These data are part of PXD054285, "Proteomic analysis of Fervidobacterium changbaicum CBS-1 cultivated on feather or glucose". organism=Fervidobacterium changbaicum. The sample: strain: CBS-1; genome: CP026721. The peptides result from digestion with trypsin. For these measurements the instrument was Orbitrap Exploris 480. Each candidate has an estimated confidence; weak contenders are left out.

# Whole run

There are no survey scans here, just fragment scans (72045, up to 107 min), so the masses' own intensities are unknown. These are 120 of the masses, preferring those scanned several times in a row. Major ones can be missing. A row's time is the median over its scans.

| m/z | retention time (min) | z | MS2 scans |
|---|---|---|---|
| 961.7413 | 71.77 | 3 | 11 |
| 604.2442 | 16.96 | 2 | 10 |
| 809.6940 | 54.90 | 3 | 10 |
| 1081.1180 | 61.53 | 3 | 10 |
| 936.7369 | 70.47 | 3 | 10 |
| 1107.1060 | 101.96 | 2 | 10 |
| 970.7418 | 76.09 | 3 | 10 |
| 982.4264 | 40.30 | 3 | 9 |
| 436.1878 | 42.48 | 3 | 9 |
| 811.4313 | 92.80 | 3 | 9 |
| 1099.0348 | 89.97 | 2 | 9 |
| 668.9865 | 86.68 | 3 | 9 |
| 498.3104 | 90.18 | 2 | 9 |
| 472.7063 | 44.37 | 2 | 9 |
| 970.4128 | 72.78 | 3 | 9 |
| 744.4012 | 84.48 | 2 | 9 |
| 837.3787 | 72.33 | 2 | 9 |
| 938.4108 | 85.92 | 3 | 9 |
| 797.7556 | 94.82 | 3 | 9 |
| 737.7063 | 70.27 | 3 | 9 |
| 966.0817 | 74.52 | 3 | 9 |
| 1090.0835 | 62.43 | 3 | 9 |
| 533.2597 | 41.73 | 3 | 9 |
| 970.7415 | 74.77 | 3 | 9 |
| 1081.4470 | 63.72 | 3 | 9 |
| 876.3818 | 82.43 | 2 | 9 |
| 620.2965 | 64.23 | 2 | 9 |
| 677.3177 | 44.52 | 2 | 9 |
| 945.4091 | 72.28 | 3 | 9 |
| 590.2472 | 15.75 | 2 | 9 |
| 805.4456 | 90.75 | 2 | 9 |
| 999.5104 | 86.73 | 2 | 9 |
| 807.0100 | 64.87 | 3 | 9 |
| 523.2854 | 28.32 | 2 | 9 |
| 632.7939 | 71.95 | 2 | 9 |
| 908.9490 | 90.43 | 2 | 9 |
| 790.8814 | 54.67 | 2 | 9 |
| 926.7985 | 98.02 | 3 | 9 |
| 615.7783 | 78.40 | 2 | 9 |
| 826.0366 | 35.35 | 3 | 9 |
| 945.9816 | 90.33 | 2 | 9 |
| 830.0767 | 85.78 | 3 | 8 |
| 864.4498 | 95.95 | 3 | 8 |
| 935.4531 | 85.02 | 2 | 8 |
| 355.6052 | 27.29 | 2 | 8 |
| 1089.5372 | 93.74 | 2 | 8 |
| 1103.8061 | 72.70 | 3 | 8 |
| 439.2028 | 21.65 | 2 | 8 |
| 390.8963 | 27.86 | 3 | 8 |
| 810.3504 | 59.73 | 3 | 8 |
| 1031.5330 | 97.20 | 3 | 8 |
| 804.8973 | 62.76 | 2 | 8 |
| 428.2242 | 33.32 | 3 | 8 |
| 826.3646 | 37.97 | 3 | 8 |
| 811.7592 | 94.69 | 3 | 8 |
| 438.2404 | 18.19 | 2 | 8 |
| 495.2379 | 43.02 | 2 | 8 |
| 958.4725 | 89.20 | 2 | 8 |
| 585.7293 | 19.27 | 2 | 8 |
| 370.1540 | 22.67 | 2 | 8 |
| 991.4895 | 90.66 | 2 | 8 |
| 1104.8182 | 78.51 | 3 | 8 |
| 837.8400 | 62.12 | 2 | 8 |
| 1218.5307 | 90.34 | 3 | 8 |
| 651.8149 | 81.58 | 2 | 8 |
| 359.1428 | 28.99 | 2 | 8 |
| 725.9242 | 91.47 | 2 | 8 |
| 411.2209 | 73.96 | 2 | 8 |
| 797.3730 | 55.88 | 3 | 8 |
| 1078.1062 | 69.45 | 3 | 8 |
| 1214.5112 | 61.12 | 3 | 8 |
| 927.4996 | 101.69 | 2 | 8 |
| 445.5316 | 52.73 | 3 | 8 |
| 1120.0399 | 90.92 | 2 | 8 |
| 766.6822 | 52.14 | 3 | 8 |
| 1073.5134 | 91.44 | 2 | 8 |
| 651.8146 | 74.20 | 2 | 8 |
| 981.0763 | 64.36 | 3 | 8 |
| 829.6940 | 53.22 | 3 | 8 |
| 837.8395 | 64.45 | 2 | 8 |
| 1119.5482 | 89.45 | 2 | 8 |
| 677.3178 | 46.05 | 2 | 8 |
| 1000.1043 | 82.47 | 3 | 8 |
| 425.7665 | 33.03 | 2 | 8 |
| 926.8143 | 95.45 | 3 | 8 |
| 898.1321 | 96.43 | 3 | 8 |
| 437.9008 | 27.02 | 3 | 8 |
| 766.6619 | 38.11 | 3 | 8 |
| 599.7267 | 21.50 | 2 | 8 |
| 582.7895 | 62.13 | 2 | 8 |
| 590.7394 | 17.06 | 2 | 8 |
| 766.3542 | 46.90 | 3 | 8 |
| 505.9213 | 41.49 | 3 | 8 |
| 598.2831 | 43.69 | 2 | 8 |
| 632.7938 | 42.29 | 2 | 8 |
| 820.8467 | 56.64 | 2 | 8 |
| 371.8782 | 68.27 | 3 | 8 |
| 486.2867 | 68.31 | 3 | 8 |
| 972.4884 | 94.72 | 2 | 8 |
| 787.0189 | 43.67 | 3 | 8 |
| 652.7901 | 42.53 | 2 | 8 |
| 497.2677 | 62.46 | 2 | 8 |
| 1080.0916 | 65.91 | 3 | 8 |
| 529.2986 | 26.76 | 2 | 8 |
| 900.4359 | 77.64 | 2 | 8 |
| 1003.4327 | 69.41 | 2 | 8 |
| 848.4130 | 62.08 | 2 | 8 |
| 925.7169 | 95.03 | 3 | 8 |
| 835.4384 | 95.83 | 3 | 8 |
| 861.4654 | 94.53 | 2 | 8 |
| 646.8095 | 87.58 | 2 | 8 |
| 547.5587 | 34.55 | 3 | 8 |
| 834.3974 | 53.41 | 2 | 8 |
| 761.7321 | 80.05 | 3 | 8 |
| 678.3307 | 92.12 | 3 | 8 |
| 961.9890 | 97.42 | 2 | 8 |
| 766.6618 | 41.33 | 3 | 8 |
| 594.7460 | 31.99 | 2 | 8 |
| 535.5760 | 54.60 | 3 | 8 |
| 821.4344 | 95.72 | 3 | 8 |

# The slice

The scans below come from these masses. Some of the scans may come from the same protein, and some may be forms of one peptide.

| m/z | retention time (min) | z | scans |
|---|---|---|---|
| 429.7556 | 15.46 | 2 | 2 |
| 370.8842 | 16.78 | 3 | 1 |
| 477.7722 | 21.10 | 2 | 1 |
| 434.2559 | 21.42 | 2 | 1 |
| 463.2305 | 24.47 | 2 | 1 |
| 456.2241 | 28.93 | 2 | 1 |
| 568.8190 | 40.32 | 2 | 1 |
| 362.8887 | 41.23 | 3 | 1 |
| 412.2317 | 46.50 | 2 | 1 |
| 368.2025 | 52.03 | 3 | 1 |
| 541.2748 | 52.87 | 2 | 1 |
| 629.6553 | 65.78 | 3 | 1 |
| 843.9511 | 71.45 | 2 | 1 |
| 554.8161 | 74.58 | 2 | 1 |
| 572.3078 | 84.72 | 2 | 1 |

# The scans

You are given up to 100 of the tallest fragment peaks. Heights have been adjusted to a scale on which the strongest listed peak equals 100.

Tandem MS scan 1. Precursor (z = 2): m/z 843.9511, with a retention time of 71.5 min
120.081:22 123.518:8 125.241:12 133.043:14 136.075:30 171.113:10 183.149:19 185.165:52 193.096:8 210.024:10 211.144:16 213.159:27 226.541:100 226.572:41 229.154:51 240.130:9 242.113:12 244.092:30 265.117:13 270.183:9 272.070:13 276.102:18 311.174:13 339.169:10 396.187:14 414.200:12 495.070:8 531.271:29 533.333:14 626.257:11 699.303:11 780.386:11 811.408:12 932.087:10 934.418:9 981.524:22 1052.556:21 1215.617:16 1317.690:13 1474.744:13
Candidate sequences: no confident match

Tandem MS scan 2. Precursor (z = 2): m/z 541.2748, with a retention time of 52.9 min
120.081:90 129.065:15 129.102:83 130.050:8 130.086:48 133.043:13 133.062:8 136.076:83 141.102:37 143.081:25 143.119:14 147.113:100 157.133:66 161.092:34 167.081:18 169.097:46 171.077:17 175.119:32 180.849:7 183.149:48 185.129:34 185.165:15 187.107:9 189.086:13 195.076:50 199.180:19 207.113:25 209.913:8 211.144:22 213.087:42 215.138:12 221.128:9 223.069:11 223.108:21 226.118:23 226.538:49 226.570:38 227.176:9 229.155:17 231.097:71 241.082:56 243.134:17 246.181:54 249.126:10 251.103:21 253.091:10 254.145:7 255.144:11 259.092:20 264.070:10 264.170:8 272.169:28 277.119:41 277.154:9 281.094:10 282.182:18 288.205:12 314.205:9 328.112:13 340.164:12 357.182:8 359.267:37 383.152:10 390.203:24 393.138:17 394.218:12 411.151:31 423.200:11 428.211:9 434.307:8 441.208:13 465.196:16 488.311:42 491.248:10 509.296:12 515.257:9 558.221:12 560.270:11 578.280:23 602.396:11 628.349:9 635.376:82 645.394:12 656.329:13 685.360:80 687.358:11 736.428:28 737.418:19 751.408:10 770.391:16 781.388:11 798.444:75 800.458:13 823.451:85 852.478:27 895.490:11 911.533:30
Candidate sequences: {"EESTFELVK": "very high, 99%"}
Peak assignments:
* 147.11 = y1+
* 246.18 = y2+
* 359.27 = y3+
* 488.31 = y4+
* 635.38 = y5+
* 736.43 = y6+
* 823.45 = y7+
* 259.09 = b2+
* 129.10 = y1-H2O+
* 130.09 = y1-NH3+
* 229.16 = y2-NH3+
* 241.08 = b2-H2O+
* 328.11 = b3-H2O+
* 231.10 = a2+
* 390.20 = int(FEL)
* 465.20 = int(ESTF)
* 491.25 = int(TFEL)
* 120.08 = immonium F

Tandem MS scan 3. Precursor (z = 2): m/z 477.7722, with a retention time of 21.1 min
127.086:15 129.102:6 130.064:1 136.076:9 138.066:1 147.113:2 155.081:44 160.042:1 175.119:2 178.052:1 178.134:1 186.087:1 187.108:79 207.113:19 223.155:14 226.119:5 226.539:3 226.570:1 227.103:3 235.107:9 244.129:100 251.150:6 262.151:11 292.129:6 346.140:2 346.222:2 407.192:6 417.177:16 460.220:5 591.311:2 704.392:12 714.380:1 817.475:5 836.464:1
Candidate sequences: {"HIIITDSR": "very high, 99%"}
Peak assignments:
* 175.12 = y1+
* 262.15 = y2+
* 591.31 = y5+
* 704.39 = y6+
* 817.48 = y7+
* 251.15 = b2+
* 346.22 = b3-H2O+
* 223.16 = a2+

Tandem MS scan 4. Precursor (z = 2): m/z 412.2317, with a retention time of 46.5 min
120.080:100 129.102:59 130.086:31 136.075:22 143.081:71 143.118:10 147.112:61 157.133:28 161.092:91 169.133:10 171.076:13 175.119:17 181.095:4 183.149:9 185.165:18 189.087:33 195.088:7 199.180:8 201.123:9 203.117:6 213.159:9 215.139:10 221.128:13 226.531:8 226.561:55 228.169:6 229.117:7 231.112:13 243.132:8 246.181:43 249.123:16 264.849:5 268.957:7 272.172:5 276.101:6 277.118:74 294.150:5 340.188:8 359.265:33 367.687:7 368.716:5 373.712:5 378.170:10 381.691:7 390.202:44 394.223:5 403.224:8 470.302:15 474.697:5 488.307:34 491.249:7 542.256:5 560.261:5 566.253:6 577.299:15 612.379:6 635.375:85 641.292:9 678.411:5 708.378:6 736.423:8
Compared with scan 2, the neutral mass is about 258.09 Da lighter. The peaks in common include scan 2's y1+, y2+, y3+, y4+, y5+ and y6+.
Candidate sequences: {"STFELVK": "very high, 99%"}
Peak assignments:
* 147.11 = y1+
* 246.18 = y2+
* 359.27 = y3+
* 488.31 = y4+
* 635.38 = y5+
* 736.42 = y6+
* 368.72 = y6++
* 189.09 = b2+
* 129.10 = y1-H2O+
* 130.09 = y1-NH3+
* 228.17 = y2-H2O+
* 171.08 = b2-H2O+
* 161.09 = a2+
* 403.22 = precursor-H2O++
* 185.17 = int(LV-CO)
* 213.16 = int(LV)
* 215.14 = int(EL-CO)
* 221.13 = int(TF-CO)
* 231.11 = int(TF-H2O)
* 243.13 = int(EL)
* 249.12 = int(TF)
* 277.12 = int(FE)
* 390.20 = int(FEL)
* 491.25 = int(TFEL)
* 120.08 = immonium F

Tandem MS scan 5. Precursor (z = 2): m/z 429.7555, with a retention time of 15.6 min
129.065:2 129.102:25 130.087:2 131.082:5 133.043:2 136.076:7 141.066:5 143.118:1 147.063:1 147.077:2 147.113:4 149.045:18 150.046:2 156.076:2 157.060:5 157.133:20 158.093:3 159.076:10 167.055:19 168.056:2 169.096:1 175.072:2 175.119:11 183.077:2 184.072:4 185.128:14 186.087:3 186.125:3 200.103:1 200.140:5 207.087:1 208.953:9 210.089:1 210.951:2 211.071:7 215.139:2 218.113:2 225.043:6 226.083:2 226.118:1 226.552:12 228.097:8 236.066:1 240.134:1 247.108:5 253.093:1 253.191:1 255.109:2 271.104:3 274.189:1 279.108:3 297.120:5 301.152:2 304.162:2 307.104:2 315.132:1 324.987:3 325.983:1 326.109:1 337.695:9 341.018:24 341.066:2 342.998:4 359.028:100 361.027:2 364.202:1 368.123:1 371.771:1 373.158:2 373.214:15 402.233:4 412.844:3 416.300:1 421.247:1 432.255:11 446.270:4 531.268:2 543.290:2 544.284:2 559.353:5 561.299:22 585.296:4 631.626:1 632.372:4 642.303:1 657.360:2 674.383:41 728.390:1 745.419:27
Candidate sequences: {"IAIEKER": "very high, 99%"}
Peak assignments:
* 175.12 = y1+
* 304.16 = y2+
* 432.26 = y3+
* 561.30 = y4+
* 674.38 = y5+
* 337.70 = y5++
* 745.42 = y6+
* 373.21 = y6++
* 185.13 = b2+
* 158.09 = y1-NH3+
* 543.29 = y4-H2O+
* 657.36 = y5-NH3+
* 728.39 = y6-NH3+
* 157.13 = a2+

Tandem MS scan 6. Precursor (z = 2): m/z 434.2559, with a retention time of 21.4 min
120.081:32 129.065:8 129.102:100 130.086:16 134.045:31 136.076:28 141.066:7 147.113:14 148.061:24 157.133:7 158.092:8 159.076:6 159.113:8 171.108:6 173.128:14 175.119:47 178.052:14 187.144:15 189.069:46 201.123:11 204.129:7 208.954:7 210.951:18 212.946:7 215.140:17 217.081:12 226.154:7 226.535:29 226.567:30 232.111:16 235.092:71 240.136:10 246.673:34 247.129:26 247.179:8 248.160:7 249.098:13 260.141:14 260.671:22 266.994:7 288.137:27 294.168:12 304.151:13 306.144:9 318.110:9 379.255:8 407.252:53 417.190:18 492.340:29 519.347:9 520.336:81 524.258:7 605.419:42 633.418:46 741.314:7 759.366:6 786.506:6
Candidate sequences: {"RHIIITD": "high, 95%"}
Peak assignments:
* 134.05 = y1+
* 235.09 = y2+
* 294.17 = b2+
* 407.25 = b3+
* 520.34 = b4+
* 260.67 = b4++
* 633.42 = b5+
* 217.08 = y2-H2O+
* 379.26 = a3+
* 492.34 = a4+

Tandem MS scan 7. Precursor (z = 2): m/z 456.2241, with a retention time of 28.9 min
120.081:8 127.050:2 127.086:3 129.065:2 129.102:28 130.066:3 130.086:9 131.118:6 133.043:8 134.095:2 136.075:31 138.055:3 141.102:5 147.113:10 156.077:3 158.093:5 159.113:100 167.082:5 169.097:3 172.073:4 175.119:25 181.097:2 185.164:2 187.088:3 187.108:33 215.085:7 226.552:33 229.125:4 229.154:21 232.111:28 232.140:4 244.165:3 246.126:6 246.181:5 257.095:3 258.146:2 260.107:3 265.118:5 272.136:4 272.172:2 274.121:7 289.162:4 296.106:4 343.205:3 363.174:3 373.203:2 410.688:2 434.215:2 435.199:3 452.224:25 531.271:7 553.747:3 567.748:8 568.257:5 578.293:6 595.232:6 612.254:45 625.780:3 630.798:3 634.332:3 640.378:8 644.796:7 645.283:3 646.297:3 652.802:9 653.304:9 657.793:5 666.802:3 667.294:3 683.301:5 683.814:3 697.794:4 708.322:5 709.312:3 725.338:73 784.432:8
Candidate sequences: {"SVLC[+57.0215]YNR": "very high, 99%"}
Peak assignments:
* 175.12 = y1+
* 289.16 = y2+
* 452.22 = y3+
* 612.25 = y4+
* 725.34 = y5+
* 363.17 = y5++
* 187.11 = b2+
* 158.09 = y1-NH3+
* 272.14 = y2-NH3+
* 434.22 = y3-H2O+
* 435.20 = y3-NH3+
* 595.23 = y4-NH3+
* 169.10 = b2-H2O+
* 159.11 = a2+
* 246.13 = int(LC[+57.0215]-CO)
* 274.12 = int(LC[+57.0215])
* 133.04 = immonium C(cam)
* 136.08 = immonium Y

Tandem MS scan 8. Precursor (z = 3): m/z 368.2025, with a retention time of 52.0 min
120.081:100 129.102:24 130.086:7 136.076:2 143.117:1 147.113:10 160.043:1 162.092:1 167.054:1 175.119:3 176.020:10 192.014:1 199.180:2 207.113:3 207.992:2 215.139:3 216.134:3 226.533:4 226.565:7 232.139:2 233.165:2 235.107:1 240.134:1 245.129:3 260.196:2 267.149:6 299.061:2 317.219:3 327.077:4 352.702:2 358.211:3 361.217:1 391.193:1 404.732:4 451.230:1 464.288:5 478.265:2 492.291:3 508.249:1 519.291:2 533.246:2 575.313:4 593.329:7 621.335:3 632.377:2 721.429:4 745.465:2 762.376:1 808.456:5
Candidate sequences: {"FFSKEFGLK": "very high, 99%"}
Peak assignments:
* 147.11 = y1+
* 260.20 = y2+
* 317.22 = y3+
* 464.29 = y4+
* 593.33 = y5+
* 721.43 = y6+
* 361.22 = y6++
* 808.46 = y7+
* 404.73 = y7++
* 478.27 = y8++
* 129.10 = y1-H2O+
* 130.09 = y1-NH3+
* 575.31 = y5-H2O+
* 352.70 = y6-NH3++
* 267.15 = a2+
* 207.11 = int(FS-CO)
* 216.13 = int(SK)
* 235.11 = int(FS)
* 120.08 = immonium F

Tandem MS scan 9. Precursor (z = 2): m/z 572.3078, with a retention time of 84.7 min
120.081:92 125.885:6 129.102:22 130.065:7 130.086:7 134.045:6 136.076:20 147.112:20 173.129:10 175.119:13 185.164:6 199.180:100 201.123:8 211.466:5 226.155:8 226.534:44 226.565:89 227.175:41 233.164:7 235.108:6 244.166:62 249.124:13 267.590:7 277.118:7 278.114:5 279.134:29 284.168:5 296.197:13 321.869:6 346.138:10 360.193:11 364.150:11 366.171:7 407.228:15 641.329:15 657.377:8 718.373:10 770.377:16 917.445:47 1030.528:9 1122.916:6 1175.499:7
Candidate sequences: {"LLFESFYPK": "very high, 99%"}
Peak assignments:
* 147.11 = y1+
* 244.17 = y2+
* 407.23 = y3+
* 641.33 = y5+
* 770.38 = y6+
* 917.45 = y7+
* 1030.53 = y8+
* 227.18 = b2+
* 129.10 = y1-H2O+
* 130.09 = y1-NH3+
* 226.16 = y2-H2O+
* 199.18 = a2+
* 235.11 = int(SF)
* 249.12 = int(FE-CO)
* 277.12 = int(FE)
* 346.14 = int(FES-H2O)
* 364.15 = int(FES)
* 120.08 = immonium F
* 136.08 = immonium Y

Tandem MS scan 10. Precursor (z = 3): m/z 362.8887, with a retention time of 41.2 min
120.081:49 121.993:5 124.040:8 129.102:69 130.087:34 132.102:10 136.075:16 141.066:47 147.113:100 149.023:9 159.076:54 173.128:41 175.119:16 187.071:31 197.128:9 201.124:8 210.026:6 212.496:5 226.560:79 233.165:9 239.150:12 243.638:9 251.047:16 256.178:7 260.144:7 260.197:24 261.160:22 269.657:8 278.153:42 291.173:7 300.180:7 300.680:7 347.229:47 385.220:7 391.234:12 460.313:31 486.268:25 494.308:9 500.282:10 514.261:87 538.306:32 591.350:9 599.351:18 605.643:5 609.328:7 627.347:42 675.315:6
Candidate sequences: {"VREELLSIK": "very high, 99%"}
Peak assignments:
* 147.11 = y1+
* 260.20 = y2+
* 347.23 = y3+
* 460.31 = y4+
* 256.18 = b2+
* 385.22 = b3+
* 514.26 = b4+
* 627.35 = b5+
* 129.10 = y1-H2O+
* 130.09 = y1-NH3+
* 239.15 = b2-NH3+
* 120.08 = b2-NH3++
* 486.27 = a4+
* 599.35 = a5+

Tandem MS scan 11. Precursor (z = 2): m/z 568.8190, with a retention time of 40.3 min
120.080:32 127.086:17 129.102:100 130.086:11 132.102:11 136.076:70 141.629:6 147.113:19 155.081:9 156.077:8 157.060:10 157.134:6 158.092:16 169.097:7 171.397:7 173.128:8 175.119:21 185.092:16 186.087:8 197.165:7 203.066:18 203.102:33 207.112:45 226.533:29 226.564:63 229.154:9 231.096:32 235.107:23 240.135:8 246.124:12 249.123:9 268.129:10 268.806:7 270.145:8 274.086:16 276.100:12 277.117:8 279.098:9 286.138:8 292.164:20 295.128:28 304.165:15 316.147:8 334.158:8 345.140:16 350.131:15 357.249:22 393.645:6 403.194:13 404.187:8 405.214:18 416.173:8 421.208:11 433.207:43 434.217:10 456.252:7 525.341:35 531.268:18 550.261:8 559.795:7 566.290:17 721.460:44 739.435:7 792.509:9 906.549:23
Candidate sequences: {"TENAPVPAPLK": "very high, 99%"}
Peak assignments:
* 147.11 = y1+
* 357.25 = y3+
* 525.34 = y5+
* 721.46 = y7+
* 792.51 = y8+
* 906.55 = y9+
* 231.10 = b2+
* 345.14 = b3+
* 416.17 = b4+
* 129.10 = y1-H2O+
* 130.09 = y1-NH3+
* 203.10 = a2+

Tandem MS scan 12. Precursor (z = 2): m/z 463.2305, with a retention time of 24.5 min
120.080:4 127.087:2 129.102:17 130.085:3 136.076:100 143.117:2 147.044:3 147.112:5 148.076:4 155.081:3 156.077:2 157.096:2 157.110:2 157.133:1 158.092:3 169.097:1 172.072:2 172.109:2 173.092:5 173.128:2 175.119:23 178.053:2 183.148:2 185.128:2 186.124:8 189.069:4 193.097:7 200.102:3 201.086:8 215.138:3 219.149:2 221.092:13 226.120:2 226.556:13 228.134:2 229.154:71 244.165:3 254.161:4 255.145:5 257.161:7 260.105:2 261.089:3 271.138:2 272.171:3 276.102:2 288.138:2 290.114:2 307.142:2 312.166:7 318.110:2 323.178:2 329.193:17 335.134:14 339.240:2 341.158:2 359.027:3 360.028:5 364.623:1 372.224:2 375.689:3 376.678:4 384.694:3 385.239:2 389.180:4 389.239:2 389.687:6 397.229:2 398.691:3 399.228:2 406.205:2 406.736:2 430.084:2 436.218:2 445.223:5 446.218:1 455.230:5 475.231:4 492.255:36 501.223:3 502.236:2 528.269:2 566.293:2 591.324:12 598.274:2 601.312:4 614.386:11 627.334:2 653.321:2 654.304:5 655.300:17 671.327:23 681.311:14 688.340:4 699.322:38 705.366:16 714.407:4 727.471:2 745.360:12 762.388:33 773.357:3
Candidate sequences: {"YGNVYGPR": "very high, 99%"}
Peak assignments:
* 175.12 = y1+
* 272.17 = y2+
* 329.19 = y3+
* 492.26 = y4+
* 591.32 = y5+
* 705.37 = y6+
* 762.39 = y7+
* 221.09 = b2+
* 335.13 = b3+
* 157.11 = y1-H2O+
* 158.09 = y1-NH3+
* 254.16 = y2-H2O+
* 255.15 = y2-NH3+
* 312.17 = y3-NH3+
* 475.23 = y4-NH3+
* 688.34 = y6-NH3+
* 745.36 = y7-NH3+
* 318.11 = b3-NH3+
* 193.10 = a2+
* 307.14 = a3+
* 127.09 = int(GP-CO)
* 155.08 = int(GP)
* 172.07 = int(GN)
* 271.14 = int(GNV)
* 136.08 = immonium Y

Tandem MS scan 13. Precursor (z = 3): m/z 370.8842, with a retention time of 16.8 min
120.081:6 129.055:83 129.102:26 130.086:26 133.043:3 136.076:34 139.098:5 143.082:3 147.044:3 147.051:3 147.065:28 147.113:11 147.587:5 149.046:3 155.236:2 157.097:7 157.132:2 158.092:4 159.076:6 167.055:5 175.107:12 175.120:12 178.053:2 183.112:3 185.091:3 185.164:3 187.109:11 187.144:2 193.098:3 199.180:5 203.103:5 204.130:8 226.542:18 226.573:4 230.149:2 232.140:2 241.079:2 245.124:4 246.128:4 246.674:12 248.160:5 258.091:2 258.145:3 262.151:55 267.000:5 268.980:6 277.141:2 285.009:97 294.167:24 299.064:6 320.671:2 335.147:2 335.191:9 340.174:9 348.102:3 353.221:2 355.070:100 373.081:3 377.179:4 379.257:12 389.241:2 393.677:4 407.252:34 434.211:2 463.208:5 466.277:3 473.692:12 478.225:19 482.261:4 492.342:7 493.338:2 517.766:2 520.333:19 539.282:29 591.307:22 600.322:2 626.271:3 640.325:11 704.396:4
Against scan 3, the neutral mass is about 156.10 Da heavier. The peaks in common include that scan's y1+, y2+, y5+ and y6+. Shifted by that mass: scan 3's b2+ to 407.25 (b3+ here).
Candidate sequences: {"RHIIITDSR": "very high, 99%"}
Peak assignments:
* 175.12 = y1+
* 262.15 = y2+
* 377.18 = y3+
* 478.23 = y4+
* 591.31 = y5+
* 704.40 = y6+
* 294.17 = b2+
* 147.59 = b2++
* 407.25 = b3+
* 204.13 = b3++
* 520.33 = b4+
* 158.09 = y1-NH3+
* 245.12 = y2-NH3+
* 277.14 = b2-NH3+
* 389.24 = b3-H2O+
* 379.26 = a3+
* 492.34 = a4+

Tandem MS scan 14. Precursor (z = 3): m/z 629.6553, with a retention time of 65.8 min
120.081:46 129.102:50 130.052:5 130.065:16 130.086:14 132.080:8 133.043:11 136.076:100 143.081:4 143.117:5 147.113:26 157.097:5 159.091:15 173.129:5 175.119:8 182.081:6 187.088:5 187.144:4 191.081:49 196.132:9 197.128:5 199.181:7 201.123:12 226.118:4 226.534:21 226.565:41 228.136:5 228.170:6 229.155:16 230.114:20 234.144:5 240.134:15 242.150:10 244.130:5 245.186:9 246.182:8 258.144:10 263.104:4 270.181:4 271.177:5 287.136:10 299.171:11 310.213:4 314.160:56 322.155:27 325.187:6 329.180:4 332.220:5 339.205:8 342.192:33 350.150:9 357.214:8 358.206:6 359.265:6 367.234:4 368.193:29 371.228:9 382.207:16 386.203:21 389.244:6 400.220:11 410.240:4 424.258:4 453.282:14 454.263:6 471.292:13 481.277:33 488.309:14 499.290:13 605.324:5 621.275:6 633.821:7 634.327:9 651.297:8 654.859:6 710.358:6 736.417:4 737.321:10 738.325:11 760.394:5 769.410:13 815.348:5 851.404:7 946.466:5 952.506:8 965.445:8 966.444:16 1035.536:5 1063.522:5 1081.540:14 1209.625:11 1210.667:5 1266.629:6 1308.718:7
Relative to scan 2, the neutral mass is about 805.41 Da heavier. Recurring here: that scan's y1+, y2+, y3+, y4+ and y6+.
Candidate sequences: {"YWTQVKEESTFELVK": "very high, 99%"}
Peak assignments:
* 147.11 = y1+
* 246.18 = y2+
* 359.27 = y3+
* 488.31 = y4+
* 736.42 = y6+
* 952.51 = y8+
* 1081.54 = y9+
* 1209.63 = y10+
* 605.32 = y10++
* 1308.72 = y11+
* 654.86 = y11++
* 769.41 = y13++
* 350.15 = b2+
* 129.10 = y1-H2O+
* 130.09 = y1-NH3+
* 228.17 = y2-H2O+
* 229.16 = y2-NH3+
* 1063.52 = y9-H2O+
* 710.36 = y12-NH3++
* 760.39 = y13-H2O++
* 322.16 = a2+
* 329.18 = int(TQV)
* 339.21 = int(VKE-H2O)
* 357.21 = int(VKE)
* 120.08 = immonium F
* 136.08 = immonium Y
* 159.09 = immonium W

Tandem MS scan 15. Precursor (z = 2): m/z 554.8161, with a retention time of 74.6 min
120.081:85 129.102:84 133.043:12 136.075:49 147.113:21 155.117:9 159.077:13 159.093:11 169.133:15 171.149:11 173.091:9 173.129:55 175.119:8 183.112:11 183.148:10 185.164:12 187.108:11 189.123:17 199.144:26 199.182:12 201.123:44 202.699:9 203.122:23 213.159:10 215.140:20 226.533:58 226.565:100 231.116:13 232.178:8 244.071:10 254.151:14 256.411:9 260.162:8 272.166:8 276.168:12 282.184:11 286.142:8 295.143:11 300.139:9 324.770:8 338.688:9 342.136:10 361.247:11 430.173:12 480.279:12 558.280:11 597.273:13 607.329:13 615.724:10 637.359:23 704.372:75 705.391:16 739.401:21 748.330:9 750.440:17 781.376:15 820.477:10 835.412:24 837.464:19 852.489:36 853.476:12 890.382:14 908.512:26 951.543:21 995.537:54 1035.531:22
Candidate sequences: {"ISASIFETLK": "very high, 99%"}
Peak assignments:
* 147.11 = y1+
* 361.25 = y3+
* 637.36 = y5+
* 750.44 = y6+
* 837.46 = y7+
* 908.51 = y8+
* 995.54 = y9+
* 201.12 = b2+
* 272.17 = b3+
* 129.10 = y1-H2O+
* 183.11 = b2-H2O+
* 254.15 = b3-H2O+
* 173.13 = a2+
* 120.08 = immonium F

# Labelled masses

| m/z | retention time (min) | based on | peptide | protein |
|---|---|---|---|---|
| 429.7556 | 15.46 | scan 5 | IAIEKER | Aminopeptidase P family protein (A0ABX5QV13) |
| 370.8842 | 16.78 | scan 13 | RHIIITDSR | Aminopeptidase P family protein (A0ABX5QV13) |
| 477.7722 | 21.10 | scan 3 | HIIITDSR | Aminopeptidase P family protein (A0ABX5QV13) |
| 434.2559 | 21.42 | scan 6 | RHIIITD | Aminopeptidase P family protein (A0ABX5QV13) |
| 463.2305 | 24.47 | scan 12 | YGNVYGPR | UDP-glucose 4-epimerase (A0ABX5QPT0) |
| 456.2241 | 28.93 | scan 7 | SVLC[+57.0215]YNR | UDP-glucose 4-epimerase (A0ABX5QPT0) |
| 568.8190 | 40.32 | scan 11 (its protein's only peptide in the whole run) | TENAPVPAPLK | rnfA (rests on one peptide) |
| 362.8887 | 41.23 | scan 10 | VREELLSIK | Endonuclease (A0ABX5QTM7) |
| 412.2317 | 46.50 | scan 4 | STFELVK | Aminopeptidase P family protein (A0ABX5QV13) |
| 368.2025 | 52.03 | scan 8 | FFSKEFGLK | UDP-glucose 4-epimerase (A0ABX5QPT0) |
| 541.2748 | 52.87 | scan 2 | EESTFELVK | Aminopeptidase P family protein (A0ABX5QV13) |
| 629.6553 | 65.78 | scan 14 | YWTQVKEESTFELVK | Aminopeptidase P family protein (A0ABX5QV13) |
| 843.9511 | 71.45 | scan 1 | no label | - |
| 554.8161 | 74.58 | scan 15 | ISASIFETLK | Aminopeptidase P family protein (A0ABX5QV13) |
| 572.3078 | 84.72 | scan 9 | LLFESFYPK | Endonuclease (A0ABX5QTM7) |

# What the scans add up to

- Scans 2, 3, 4, 5, 6, 13, 14 and 15: 8 peptides of Aminopeptidase P family protein (CBS1_09780, A0ABX5QV13). These scans cover residues 55-78 and 101-117 of its 364 residues.
- Scans 7, 8 and 12: 3 peptides of UDP-glucose 4-epimerase (CBS1_00840, A0ABX5QPT0). These scans cover residues 157-165, 171-178 and 275-281 of its 311 residues.
- Scans 9 and 10: 2 peptides of Endonuclease (CBS1_07635, A0ABX5QTM7). These scans cover residues 112-120 and 166-174 of its 217 residues.